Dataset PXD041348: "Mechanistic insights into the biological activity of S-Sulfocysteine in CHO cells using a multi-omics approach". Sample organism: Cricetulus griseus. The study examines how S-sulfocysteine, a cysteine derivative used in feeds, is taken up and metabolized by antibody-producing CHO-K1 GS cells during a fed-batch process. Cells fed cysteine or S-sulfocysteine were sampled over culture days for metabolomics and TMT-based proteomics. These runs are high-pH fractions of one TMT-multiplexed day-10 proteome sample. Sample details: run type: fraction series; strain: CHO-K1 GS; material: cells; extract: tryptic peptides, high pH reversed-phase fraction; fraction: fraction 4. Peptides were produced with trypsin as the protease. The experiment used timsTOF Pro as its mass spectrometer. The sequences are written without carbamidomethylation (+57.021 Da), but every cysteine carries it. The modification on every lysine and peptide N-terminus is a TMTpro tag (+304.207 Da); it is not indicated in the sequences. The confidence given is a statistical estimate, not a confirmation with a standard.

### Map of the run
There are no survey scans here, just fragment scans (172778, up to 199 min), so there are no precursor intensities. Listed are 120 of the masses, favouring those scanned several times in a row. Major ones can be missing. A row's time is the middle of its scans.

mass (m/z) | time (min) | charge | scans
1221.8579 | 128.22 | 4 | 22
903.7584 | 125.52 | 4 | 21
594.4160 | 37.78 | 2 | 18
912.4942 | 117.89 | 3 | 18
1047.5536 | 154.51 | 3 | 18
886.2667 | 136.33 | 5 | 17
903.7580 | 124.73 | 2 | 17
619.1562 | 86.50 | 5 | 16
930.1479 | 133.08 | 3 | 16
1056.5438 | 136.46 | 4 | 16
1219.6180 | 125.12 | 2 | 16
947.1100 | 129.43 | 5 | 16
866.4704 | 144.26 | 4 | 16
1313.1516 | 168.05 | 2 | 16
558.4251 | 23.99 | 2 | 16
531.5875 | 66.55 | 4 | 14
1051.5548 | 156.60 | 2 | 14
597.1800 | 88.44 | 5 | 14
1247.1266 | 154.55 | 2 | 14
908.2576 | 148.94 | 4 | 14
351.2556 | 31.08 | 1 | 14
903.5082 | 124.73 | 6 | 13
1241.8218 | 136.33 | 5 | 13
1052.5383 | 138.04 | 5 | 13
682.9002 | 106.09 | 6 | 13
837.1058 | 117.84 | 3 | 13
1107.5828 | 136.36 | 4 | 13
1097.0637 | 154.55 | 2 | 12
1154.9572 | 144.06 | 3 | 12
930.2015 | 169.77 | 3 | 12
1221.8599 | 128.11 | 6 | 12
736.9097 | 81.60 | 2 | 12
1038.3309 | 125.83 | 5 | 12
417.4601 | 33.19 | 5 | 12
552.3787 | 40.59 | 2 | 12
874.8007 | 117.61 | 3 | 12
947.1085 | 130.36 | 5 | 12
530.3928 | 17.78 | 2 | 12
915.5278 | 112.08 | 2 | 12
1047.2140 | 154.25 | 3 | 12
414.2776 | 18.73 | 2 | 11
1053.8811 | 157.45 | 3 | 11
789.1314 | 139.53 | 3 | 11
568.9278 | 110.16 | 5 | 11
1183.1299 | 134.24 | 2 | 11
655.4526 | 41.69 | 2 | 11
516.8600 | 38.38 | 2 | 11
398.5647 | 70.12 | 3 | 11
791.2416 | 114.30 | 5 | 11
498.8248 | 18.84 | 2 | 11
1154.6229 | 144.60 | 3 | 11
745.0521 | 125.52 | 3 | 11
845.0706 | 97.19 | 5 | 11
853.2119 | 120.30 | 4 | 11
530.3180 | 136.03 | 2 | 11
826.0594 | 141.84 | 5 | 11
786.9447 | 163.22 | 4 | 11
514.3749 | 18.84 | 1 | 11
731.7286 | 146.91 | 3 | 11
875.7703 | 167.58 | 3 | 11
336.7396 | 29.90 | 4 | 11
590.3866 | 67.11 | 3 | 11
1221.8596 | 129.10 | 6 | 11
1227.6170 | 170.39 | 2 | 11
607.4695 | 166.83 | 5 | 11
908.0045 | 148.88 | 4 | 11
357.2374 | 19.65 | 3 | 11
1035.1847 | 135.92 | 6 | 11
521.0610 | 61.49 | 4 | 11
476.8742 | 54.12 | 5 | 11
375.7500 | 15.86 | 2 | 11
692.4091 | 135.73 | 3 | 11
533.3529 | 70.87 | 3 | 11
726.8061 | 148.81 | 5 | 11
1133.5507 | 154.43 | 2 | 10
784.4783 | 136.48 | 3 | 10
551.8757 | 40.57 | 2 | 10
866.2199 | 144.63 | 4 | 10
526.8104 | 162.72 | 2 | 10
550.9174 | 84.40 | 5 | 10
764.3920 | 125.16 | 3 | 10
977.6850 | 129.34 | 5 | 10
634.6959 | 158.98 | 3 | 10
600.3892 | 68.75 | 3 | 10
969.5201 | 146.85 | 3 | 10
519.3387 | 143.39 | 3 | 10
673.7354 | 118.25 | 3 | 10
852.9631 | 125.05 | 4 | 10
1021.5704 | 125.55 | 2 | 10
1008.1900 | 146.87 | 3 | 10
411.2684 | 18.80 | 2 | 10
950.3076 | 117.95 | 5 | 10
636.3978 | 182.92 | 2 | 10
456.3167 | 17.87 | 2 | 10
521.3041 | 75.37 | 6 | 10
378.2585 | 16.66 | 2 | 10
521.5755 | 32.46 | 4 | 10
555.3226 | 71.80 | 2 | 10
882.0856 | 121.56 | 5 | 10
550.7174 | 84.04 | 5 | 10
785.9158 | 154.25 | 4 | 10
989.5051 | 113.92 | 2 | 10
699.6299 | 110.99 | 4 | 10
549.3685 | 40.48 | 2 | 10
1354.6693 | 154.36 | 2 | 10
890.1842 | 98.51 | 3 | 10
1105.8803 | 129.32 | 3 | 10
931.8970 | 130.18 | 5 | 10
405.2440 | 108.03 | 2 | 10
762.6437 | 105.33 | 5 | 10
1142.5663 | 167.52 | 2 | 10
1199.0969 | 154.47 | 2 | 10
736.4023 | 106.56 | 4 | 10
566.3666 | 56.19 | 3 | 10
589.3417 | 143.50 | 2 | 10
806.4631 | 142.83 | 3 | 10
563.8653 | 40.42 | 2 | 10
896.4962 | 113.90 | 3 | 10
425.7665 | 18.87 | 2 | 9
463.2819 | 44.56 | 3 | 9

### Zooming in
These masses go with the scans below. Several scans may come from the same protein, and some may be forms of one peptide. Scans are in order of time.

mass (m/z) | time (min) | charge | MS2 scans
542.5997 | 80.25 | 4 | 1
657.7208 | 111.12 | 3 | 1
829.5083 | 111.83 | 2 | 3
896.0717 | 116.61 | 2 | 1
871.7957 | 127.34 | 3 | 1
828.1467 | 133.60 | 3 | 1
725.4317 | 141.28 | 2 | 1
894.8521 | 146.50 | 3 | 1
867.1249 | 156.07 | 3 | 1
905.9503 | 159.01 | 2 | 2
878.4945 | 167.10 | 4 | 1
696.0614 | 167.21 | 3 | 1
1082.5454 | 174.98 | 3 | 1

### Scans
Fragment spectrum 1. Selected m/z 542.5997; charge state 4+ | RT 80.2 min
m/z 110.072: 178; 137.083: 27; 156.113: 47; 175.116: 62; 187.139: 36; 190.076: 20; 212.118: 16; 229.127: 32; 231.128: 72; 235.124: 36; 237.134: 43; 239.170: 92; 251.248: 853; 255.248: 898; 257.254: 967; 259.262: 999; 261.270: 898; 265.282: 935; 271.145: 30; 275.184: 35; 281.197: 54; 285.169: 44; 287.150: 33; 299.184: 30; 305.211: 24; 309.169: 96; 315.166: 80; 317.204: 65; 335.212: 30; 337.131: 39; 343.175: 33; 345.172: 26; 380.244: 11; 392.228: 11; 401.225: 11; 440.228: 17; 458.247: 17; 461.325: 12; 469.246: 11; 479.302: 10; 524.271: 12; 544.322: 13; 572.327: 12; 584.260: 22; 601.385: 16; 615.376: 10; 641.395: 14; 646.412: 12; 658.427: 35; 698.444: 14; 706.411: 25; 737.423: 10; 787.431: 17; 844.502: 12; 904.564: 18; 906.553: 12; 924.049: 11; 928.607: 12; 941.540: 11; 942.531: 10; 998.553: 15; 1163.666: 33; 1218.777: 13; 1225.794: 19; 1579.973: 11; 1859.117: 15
Fragment ions:
175.116 y1+
641.395 y6-NH3+
658.427 y6+
844.502 y8+
941.540 y9+
998.553 y10+
ID: KKGPGEGVLTLR (prob. 0.90)
Source protein: Epidermal growth factor receptor kinase substrate 8 (H671_8g19417, A0A061I028)

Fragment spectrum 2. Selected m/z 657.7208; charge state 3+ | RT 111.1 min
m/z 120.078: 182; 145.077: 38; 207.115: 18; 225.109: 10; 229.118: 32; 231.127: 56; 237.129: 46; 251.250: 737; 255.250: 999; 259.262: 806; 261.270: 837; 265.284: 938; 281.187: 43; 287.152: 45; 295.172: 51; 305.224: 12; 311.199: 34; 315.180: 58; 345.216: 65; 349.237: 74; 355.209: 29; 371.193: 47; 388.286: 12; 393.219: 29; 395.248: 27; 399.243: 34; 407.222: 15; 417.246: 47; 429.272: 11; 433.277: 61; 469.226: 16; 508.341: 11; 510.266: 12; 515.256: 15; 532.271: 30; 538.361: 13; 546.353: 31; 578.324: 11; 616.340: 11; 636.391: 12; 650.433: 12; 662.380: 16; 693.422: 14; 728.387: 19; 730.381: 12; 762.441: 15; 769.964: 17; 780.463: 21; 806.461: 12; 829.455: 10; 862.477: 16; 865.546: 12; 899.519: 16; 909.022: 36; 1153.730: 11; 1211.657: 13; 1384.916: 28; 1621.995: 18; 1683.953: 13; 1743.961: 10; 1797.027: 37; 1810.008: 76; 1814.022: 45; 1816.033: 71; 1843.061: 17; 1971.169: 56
Fragment ions:
120.078 immonium F
399.243 y3-H2O+
417.246 y3+
433.277 b1+
515.256 y4-NH3+
532.271 y4+
546.353 b2+
693.422 b3+
762.441 b4-H2O+
780.463 b4+
1683.953 b9+
1797.027 b10+
ID: QLFSLNKDELR (prob. 0.90)
Source protein: Epidermal growth factor receptor kinase substrate 8 (H671_8g19417, A0A061I028)

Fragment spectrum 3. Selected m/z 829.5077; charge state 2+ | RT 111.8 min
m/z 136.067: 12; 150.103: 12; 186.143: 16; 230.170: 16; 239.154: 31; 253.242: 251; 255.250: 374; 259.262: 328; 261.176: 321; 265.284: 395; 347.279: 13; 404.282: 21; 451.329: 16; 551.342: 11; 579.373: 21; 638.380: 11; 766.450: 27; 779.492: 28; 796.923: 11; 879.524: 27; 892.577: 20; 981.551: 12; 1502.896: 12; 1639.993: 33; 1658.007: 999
Fragment ions:
404.282 b1+
579.373 y2+
638.380 b3+
779.492 y4+
879.524 b5+
892.577 y5+
1658.007 parent+
ID: VFSQITVQK (prob. 0.90)
Source protein: Epidermal growth factor receptor kinase substrate 8 (H671_8g19417, A0A061I028)

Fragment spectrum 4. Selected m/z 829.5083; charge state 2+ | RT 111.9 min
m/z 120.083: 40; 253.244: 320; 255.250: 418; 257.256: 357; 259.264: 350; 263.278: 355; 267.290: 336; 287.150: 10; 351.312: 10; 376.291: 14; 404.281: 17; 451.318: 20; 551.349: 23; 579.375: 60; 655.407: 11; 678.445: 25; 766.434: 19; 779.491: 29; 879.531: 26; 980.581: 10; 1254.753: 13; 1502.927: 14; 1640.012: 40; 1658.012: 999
The same precursor as scan 3 and at about the same time. Shared peaks include that scan's b1+, b5+, y2+ and y4+.
Fragment ions:
376.291 a1+
404.281 b1+
451.318 y1+
551.349 b2+
579.375 y2+
678.445 y3+
766.434 b4+
779.491 y4+
879.531 b5+
1658.012 parent+
ID: VFSQITVQK (prob. 0.90)
Source protein: Epidermal growth factor receptor kinase substrate 8 (H671_8g19417, A0A061I028)

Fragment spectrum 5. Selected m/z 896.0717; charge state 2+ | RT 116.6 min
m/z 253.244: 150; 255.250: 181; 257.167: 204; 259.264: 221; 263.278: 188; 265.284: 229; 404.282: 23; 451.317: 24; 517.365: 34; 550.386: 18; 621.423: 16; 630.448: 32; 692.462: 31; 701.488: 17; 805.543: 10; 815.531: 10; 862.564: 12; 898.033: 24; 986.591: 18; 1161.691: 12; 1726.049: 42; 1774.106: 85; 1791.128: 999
Fragment ions:
404.282 b1+
451.317 y1+
517.365 b2+
550.386 y2+
621.423 y3+
630.448 b3+
692.462 y4+
701.488 b4+
805.543 y5+
815.531 b5+
862.564 y6+
986.591 b7+
1161.691 y9+
1791.128 parent+
ID: VLIANNGIAAVK (prob. 0.90)
Source protein: Acetyl-CoA carboxylase 1 (Acaca, A0A8C2N3F7)

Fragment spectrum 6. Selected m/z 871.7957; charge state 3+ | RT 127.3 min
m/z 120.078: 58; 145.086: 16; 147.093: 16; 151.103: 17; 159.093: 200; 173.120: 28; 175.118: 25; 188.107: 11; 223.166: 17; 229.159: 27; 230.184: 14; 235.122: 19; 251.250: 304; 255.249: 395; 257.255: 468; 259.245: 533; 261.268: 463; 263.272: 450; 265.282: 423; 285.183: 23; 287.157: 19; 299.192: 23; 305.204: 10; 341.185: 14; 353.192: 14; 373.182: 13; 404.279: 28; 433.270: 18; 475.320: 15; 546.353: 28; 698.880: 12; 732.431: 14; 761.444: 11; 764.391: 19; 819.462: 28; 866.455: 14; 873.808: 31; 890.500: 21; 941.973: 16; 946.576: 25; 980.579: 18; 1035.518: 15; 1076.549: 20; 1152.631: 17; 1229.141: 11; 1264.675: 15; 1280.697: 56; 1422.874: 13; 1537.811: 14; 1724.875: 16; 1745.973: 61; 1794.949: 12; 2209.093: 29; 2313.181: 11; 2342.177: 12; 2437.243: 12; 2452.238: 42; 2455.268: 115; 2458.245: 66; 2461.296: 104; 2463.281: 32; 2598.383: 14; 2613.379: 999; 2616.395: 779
Fragment ions:
120.078 immonium F
159.093 immonium W
175.118 y1+
404.279 b1+
475.320 b2+
546.353 b3+
732.431 b4+
819.462 b5+
890.500 b6+
980.579 y5+
1152.631 y7+
1280.697 y8+
2342.177 b16+
ID: VAAWSAWAADQGDFEKPR (prob. 0.90)
Source protein: Epidermal growth factor receptor kinase substrate 8 (H671_8g19417, A0A061I028)

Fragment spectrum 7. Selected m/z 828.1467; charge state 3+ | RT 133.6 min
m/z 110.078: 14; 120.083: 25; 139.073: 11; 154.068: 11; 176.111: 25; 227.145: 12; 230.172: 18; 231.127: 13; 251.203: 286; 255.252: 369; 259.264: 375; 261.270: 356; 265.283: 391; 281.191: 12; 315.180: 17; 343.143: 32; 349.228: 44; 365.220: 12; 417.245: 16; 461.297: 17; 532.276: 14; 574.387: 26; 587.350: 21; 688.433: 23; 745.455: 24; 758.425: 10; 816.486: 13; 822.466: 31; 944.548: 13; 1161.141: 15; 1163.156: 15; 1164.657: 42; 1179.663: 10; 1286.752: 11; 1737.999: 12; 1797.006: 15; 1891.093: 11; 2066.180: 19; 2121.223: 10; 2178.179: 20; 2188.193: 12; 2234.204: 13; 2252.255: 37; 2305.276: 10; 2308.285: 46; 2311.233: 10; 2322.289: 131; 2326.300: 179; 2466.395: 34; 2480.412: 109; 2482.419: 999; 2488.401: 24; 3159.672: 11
Against scan 2, this peptide measures about 511.28 Da heavier. Recurring here: that scan's y3+ and y4+. Moved by the same mass: that scan's b1+ to 944.548 (b7+ here), b10+ to 2308.285 (b16+ here).
Fragment ions:
120.083 immonium F
417.245 y3+
461.297 b2+
532.276 y4+
574.387 b3+
587.350 y7-H2O++
688.433 b4+
745.455 b5+
816.486 b6+
822.466 parent-NH3+++
944.548 b7+
1737.999 y12+
2066.180 b14+
2121.223 y16+
2178.179 b15-NH3+
2308.285 b16+
2482.419 parent+
ID: GVLNGAQLFSLNKDELR (prob. 0.90)
Source protein: Epidermal growth factor receptor kinase substrate 8 (H671_8g19417, A0A061I028)

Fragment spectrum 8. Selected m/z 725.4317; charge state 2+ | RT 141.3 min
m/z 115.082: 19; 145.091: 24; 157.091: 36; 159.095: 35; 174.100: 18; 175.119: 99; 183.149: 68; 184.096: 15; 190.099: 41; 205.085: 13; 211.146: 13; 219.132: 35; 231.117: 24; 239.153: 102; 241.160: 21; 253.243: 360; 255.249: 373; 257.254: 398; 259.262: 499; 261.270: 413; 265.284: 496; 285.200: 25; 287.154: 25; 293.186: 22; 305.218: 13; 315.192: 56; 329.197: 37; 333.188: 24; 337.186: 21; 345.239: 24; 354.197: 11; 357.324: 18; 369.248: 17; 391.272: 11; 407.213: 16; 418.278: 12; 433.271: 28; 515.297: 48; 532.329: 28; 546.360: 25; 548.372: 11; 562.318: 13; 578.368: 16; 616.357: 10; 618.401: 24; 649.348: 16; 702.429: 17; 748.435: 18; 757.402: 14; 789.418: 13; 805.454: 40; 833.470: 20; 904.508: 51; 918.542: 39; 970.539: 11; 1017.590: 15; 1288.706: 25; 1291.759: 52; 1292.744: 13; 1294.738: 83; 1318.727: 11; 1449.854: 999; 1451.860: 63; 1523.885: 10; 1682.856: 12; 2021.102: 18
Fragment ions:
175.119 y1+
433.271 b1+
515.297 y4-NH3+
532.329 y4+
546.360 b2+
702.429 y6+
748.435 b4+
805.454 b5+
833.470 y7+
904.508 y8+
918.542 b6+
1017.590 y9+
1449.854 parent+
ID: QIAMGIPLFR (prob. 0.90)
Source protein: Acetyl-CoA carboxylase 1 (Acaca, A0A8C2N3F7)

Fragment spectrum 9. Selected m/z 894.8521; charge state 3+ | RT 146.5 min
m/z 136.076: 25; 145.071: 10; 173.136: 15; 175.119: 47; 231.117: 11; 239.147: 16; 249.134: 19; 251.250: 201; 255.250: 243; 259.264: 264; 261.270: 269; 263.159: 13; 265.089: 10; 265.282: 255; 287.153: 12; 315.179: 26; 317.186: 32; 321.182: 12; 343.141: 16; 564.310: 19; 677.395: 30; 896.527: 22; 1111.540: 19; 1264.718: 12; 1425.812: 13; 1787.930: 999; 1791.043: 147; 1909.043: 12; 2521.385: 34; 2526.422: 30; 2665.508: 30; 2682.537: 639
Fragment ions:
175.119 y1+
1425.812 y9+
1909.043 y14+
2682.537 parent+
ID: SLGVLNGAQLFSLNKDELR (prob. 0.60)
Source protein: Epidermal growth factor receptor kinase substrate 8 (H671_8g19417, A0A061I028), if the peptide is right

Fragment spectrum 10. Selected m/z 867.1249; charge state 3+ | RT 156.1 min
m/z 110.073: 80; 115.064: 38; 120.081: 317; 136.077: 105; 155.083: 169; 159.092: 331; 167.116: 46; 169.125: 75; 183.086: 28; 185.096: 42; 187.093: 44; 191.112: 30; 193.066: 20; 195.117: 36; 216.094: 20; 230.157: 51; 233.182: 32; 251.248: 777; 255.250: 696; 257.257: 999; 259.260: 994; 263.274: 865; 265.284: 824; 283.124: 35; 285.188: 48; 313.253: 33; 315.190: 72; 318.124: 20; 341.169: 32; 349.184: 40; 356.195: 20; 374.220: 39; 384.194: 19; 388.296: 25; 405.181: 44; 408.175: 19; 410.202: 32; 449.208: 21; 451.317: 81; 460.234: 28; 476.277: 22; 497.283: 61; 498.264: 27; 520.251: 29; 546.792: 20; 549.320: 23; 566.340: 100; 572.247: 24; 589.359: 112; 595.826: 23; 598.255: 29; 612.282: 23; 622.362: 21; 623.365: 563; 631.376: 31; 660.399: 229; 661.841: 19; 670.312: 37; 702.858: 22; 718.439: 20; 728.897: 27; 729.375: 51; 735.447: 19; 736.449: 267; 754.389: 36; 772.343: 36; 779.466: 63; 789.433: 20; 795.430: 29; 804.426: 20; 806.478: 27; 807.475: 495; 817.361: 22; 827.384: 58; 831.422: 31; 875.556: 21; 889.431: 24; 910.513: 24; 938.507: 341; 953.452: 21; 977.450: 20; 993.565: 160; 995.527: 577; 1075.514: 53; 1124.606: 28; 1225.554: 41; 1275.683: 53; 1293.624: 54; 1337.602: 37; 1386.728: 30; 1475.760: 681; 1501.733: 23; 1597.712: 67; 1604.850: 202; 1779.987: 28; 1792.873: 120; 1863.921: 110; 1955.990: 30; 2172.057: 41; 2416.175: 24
Fragment ions:
120.081 immonium F
159.092 immonium W
410.202 int. PPSQ
451.317 y1+
476.277 b2+
497.283 y6++
549.320 y2-NH3+
566.340 y2+
589.359 b3+
612.282 int. PPSQAM
623.365 y3+
660.399 b4+
718.439 y4-H2O+
736.449 y4+
754.389 y11++
779.466 a5+
807.475 b5+
831.422 y13++
910.513 a6+
938.507 b6+
993.565 y6+
995.527 b7+
1124.606 y7+
1386.728 b11-H2O+
1475.760 b12+
1604.850 y12+
1792.873 b14+
1863.921 b15+
ID: NGIAFMGPPSQAMWALGDK (prob. 0.99)
Source protein: Acetyl-CoA carboxylase 1 (Acaca, A0A8C2N3F7)

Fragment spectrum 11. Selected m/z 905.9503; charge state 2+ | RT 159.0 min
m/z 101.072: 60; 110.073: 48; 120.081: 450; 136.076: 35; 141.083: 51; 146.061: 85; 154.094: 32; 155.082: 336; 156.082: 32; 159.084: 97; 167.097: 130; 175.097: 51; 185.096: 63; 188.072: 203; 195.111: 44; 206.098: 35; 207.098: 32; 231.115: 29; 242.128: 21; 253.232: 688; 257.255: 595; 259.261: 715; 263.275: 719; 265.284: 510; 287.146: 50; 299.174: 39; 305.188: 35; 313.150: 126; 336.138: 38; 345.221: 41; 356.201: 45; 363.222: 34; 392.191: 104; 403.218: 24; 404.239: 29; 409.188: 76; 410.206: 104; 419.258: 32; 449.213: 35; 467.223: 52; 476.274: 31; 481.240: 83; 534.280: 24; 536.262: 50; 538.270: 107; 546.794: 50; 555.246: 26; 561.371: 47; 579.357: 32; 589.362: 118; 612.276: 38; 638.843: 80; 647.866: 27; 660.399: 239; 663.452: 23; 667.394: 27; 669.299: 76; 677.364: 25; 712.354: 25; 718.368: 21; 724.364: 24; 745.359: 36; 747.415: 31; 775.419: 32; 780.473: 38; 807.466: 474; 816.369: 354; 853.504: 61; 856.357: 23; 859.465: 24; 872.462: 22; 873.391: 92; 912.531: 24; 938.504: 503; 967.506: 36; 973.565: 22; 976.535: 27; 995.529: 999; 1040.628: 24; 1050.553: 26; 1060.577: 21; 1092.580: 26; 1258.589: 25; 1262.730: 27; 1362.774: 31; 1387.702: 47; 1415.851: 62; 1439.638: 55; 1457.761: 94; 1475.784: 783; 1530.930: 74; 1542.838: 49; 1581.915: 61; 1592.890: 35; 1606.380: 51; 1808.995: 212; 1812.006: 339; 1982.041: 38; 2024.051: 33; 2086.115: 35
Against scan 10, this peptide measures about 788.47 Da lighter. The peaks in common include that scan's b2+, b3+, b4+, b5+, b6+ and b7+. Moved by the same mass: that scan's y7+ to 336.138 (y2+ here), y12+ to 816.369 (y7+ here).
Fragment ions:
101.072 immonium Q
120.081 immonium F
313.150 int. PSQ
336.138 y2+
410.206 int. PPSQ
419.258 b1+
476.274 b2+
481.240 int. PPSQA
561.371 a3+
589.362 b3+
612.276 int. PPSQAM
660.399 b4+
807.466 b5+
816.369 y7+
856.357 y8-NH3+
873.391 y8+
938.504 b6+
995.529 b7+
1092.580 b8+
1387.702 b11-NH3+
1457.761 b12-H2O+
ID: NGIAFMGPPSQAMW (prob. 0.99)
Source protein: Acetyl-CoA carboxylase 1 (Acaca, A0A8C2N3F7)

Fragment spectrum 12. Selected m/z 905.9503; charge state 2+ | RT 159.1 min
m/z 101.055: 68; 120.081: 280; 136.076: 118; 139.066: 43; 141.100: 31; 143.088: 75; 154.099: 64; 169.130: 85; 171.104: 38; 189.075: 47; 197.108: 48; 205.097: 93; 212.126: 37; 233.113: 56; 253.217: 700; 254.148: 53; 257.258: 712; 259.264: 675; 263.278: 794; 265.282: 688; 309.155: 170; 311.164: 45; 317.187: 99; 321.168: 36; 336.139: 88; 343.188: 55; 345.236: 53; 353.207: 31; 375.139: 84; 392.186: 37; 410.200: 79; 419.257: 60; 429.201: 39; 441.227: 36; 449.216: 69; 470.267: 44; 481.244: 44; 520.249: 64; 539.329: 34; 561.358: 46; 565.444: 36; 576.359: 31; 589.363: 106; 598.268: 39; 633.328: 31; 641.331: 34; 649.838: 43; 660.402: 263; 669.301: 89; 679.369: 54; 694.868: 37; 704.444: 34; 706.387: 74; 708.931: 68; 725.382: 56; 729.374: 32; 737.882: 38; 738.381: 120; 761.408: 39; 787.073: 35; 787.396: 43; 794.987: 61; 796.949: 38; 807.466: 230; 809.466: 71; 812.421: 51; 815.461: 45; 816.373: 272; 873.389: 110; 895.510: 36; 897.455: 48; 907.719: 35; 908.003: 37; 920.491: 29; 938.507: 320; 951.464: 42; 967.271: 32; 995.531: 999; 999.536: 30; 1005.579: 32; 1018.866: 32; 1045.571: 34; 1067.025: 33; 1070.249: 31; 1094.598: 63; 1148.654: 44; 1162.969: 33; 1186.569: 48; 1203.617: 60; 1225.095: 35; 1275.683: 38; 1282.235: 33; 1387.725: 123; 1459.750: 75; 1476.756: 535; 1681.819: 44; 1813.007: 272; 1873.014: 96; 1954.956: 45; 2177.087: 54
Same precursor as scan 11 and at about the same time. Recurring here: scan 11's b3+, b4+, b5+, b6+, b7+, y2+, y7+ and y8+.
Fragment ions:
120.081 immonium F
205.097 y1+
336.139 y2+
410.200 int. PPSQ
419.257 b1+
481.244 int. PPSQA
589.363 b3+
660.402 b4+
807.466 b5+
816.373 y7+
873.389 y8+
920.491 b6-H2O+
938.507 b6+
995.531 b7+
ID: NGIAFMGPPSQAMW (prob. 0.99)
Source protein: Acetyl-CoA carboxylase 1 (Acaca, A0A8C2N3F7)

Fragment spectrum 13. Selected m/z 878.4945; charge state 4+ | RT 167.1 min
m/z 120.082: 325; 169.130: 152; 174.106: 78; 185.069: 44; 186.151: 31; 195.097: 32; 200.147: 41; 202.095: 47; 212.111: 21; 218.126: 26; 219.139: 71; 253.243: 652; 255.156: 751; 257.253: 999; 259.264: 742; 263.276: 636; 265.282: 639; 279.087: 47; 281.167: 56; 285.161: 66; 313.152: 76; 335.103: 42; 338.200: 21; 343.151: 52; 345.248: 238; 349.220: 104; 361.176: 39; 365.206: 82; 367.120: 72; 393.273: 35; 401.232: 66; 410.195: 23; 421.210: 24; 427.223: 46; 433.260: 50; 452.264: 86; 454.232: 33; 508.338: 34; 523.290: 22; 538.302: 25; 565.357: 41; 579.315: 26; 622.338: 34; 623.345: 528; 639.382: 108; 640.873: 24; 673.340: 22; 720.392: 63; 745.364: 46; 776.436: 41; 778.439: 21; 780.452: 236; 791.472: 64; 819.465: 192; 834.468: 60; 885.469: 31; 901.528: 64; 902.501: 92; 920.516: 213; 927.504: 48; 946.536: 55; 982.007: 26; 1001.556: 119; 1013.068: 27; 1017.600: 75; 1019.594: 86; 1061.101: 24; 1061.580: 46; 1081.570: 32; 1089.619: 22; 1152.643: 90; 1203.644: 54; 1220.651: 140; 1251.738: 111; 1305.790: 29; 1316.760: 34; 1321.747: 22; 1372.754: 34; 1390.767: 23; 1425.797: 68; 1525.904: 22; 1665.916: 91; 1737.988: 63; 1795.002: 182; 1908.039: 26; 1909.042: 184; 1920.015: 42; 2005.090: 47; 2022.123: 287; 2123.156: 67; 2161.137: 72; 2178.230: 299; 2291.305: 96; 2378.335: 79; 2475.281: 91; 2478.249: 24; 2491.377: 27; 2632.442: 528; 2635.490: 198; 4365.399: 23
Fragment ions:
120.082 immonium F
623.345 b3+
720.392 b4+
791.472 a5+
819.465 b5+
902.501 b6-H2O+
920.516 b6+
1001.556 y25+++
1019.594 b7+
1061.101 y16++
1061.580 y6-NH3+
1089.619 y17++
1203.644 b9-NH3+
1220.651 b9+
1372.754 b11-H2O+
1390.767 b11+
1425.797 y9+
1737.988 y12+
1795.002 y13+
1909.042 y14+
2005.090 y15-NH3+
2022.123 y15+
2178.230 y17+
2291.305 y18+
2378.335 y19+
ID: GFNPVTVNSLGVLNGAQLFSLNKDELR (prob. 0.99)
Source protein: Epidermal growth factor receptor kinase substrate 8 (H671_8g19417, A0A061I028)
Likely interfering peptide: FLSQPFQVAEVFTGHMGK [z=3] - y2+ 508.338, y3+ 639.382, y4+ 776.436, b4+ 780.452, y7+ 1081.570, b7+ 1152.643

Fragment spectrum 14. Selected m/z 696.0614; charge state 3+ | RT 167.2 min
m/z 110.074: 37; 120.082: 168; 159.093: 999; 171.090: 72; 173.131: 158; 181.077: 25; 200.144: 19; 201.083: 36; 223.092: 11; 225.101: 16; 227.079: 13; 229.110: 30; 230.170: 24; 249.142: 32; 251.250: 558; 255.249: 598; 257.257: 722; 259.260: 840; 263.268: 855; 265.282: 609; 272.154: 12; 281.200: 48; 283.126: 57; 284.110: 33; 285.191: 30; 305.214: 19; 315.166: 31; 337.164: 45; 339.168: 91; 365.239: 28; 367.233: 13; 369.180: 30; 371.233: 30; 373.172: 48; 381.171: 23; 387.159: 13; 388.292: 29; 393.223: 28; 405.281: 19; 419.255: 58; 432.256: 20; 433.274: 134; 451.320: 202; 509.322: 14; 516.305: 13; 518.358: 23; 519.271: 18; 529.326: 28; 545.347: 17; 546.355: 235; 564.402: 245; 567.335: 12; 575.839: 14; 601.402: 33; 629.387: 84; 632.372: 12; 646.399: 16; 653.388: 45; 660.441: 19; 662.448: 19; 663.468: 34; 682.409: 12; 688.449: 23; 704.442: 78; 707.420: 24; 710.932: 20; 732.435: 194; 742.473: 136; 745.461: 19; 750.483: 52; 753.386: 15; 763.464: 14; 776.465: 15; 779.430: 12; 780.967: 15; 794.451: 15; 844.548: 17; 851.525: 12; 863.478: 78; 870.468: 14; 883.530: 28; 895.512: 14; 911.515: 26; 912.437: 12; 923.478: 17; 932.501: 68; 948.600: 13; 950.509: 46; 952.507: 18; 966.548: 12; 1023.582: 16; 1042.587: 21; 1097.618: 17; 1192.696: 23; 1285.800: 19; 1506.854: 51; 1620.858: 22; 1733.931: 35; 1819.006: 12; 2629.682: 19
Fragment ions:
159.093 immonium W
305.214 cleaved tag
367.233 y3-NH3++
373.172 int. SLGD
405.281 a1+
433.274 b1+
451.320 y1+
518.358 a2+
529.326 b2-NH3+
546.355 b2+
564.402 y2+
704.442 a3+
732.435 b3+
750.483 y3+
851.525 y4+
863.478 b4+
932.501 b5-H2O+
950.509 b5+
966.548 y5+
1023.582 y6+
ID: QLWMSLGDTWLK (prob. 0.99)
Source protein: Epidermal growth factor receptor kinase substrate 8 (H671_8g19417, A0A061I028)

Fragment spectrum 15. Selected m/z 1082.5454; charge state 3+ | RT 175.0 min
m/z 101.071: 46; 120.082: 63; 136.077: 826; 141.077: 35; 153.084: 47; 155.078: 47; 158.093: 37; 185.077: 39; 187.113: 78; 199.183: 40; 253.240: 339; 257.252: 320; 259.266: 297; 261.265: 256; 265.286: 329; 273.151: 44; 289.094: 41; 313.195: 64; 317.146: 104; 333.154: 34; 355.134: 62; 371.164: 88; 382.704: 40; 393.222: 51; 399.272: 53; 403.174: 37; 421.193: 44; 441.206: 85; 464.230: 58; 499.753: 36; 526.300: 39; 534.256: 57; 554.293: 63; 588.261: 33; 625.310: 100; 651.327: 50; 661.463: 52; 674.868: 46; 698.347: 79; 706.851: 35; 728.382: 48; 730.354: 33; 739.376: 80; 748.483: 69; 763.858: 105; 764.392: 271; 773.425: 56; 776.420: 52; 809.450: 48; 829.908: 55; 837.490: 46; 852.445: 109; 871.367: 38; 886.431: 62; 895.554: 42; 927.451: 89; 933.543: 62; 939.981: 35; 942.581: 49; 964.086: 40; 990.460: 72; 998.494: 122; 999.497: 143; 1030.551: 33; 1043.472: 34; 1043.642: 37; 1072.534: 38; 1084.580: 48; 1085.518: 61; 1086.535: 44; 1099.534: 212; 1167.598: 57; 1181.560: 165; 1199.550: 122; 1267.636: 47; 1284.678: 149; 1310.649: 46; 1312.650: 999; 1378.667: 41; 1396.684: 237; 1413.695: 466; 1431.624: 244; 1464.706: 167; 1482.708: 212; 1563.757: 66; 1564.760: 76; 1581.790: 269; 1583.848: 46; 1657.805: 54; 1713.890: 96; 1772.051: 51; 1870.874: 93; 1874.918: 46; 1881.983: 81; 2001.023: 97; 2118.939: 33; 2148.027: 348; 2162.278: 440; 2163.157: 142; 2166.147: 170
Fragment ions:
101.071 immonium Q
120.082 immonium F
136.077 immonium Y
441.206 int. PSQQ
554.293 int. PSQQI
764.392 b4+
927.451 b5+
998.494 b6+
999.497 b6+ 13C
1085.518 b7+
1181.560 b8-H2O+
1199.550 b8+
1312.650 b9+
1396.684 b10-NH3+
1413.695 b10+
1482.708 b11-H2O+
1581.790 b12-H2O+
2148.027 b16+
ID: EMAQYASNITSVLCQFPSQQIANILD (prob. 0.90)
Source protein: Acetyl-CoA carboxylase 1 (Acaca, A0A8C2N3F7)

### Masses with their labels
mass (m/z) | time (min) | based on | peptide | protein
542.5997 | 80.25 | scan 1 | KKGPGEGVLTLR | Epidermal growth factor receptor kinase substrate 8 (A0A061I028)
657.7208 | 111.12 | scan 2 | QLFSLNKDELR | Epidermal growth factor receptor kinase substrate 8 (A0A061I028)
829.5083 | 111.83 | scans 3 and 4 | VFSQITVQK | Epidermal growth factor receptor kinase substrate 8 (A0A061I028)
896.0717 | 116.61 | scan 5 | VLIANNGIAAVK | Acaca
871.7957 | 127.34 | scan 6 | VAAWSAWAADQGDFEKPR | Epidermal growth factor receptor kinase substrate 8 (A0A061I028)
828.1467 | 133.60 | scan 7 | GVLNGAQLFSLNKDELR | Epidermal growth factor receptor kinase substrate 8 (A0A061I028)
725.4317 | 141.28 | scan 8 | QIAMGIPLFR | Acaca
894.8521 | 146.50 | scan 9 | SLGVLNGAQLFSLNKDELR (uncertain) | Epidermal growth factor receptor kinase substrate 8 (A0A061I028), if the peptide is right
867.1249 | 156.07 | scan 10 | NGIAFMGPPSQAMWALGDK | Acaca
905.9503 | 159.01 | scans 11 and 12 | NGIAFMGPPSQAMW | Acaca
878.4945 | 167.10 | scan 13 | GFNPVTVNSLGVLNGAQLFSLNKDELR | Epidermal growth factor receptor kinase substrate 8 (A0A061I028)
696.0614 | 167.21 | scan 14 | QLWMSLGDTWLK | Epidermal growth factor receptor kinase substrate 8 (A0A061I028)
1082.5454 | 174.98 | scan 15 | EMAQYASNITSVLCQFPSQQIANILD | Acaca

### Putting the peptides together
- Scans 1, 2, 3, 4, 6, 7, 13 and 14: 7 peptides of Epidermal growth factor receptor kinase substrate 8 (H671_8g19417, A0A061I028). These scans cover residues 235-252, 310-321, 406-417, 739-765 and 774-782 of its 823 residues. Scan 9 may belong here too.
- Scans 5, 8, 10, 11, 12 and 15: 5 peptides of Acetyl-CoA carboxylase 1 (Acaca, A0A8C2N3F7). These scans cover residues 159-170, 263-281, 501-510 and 959-984 of its 2384 residues.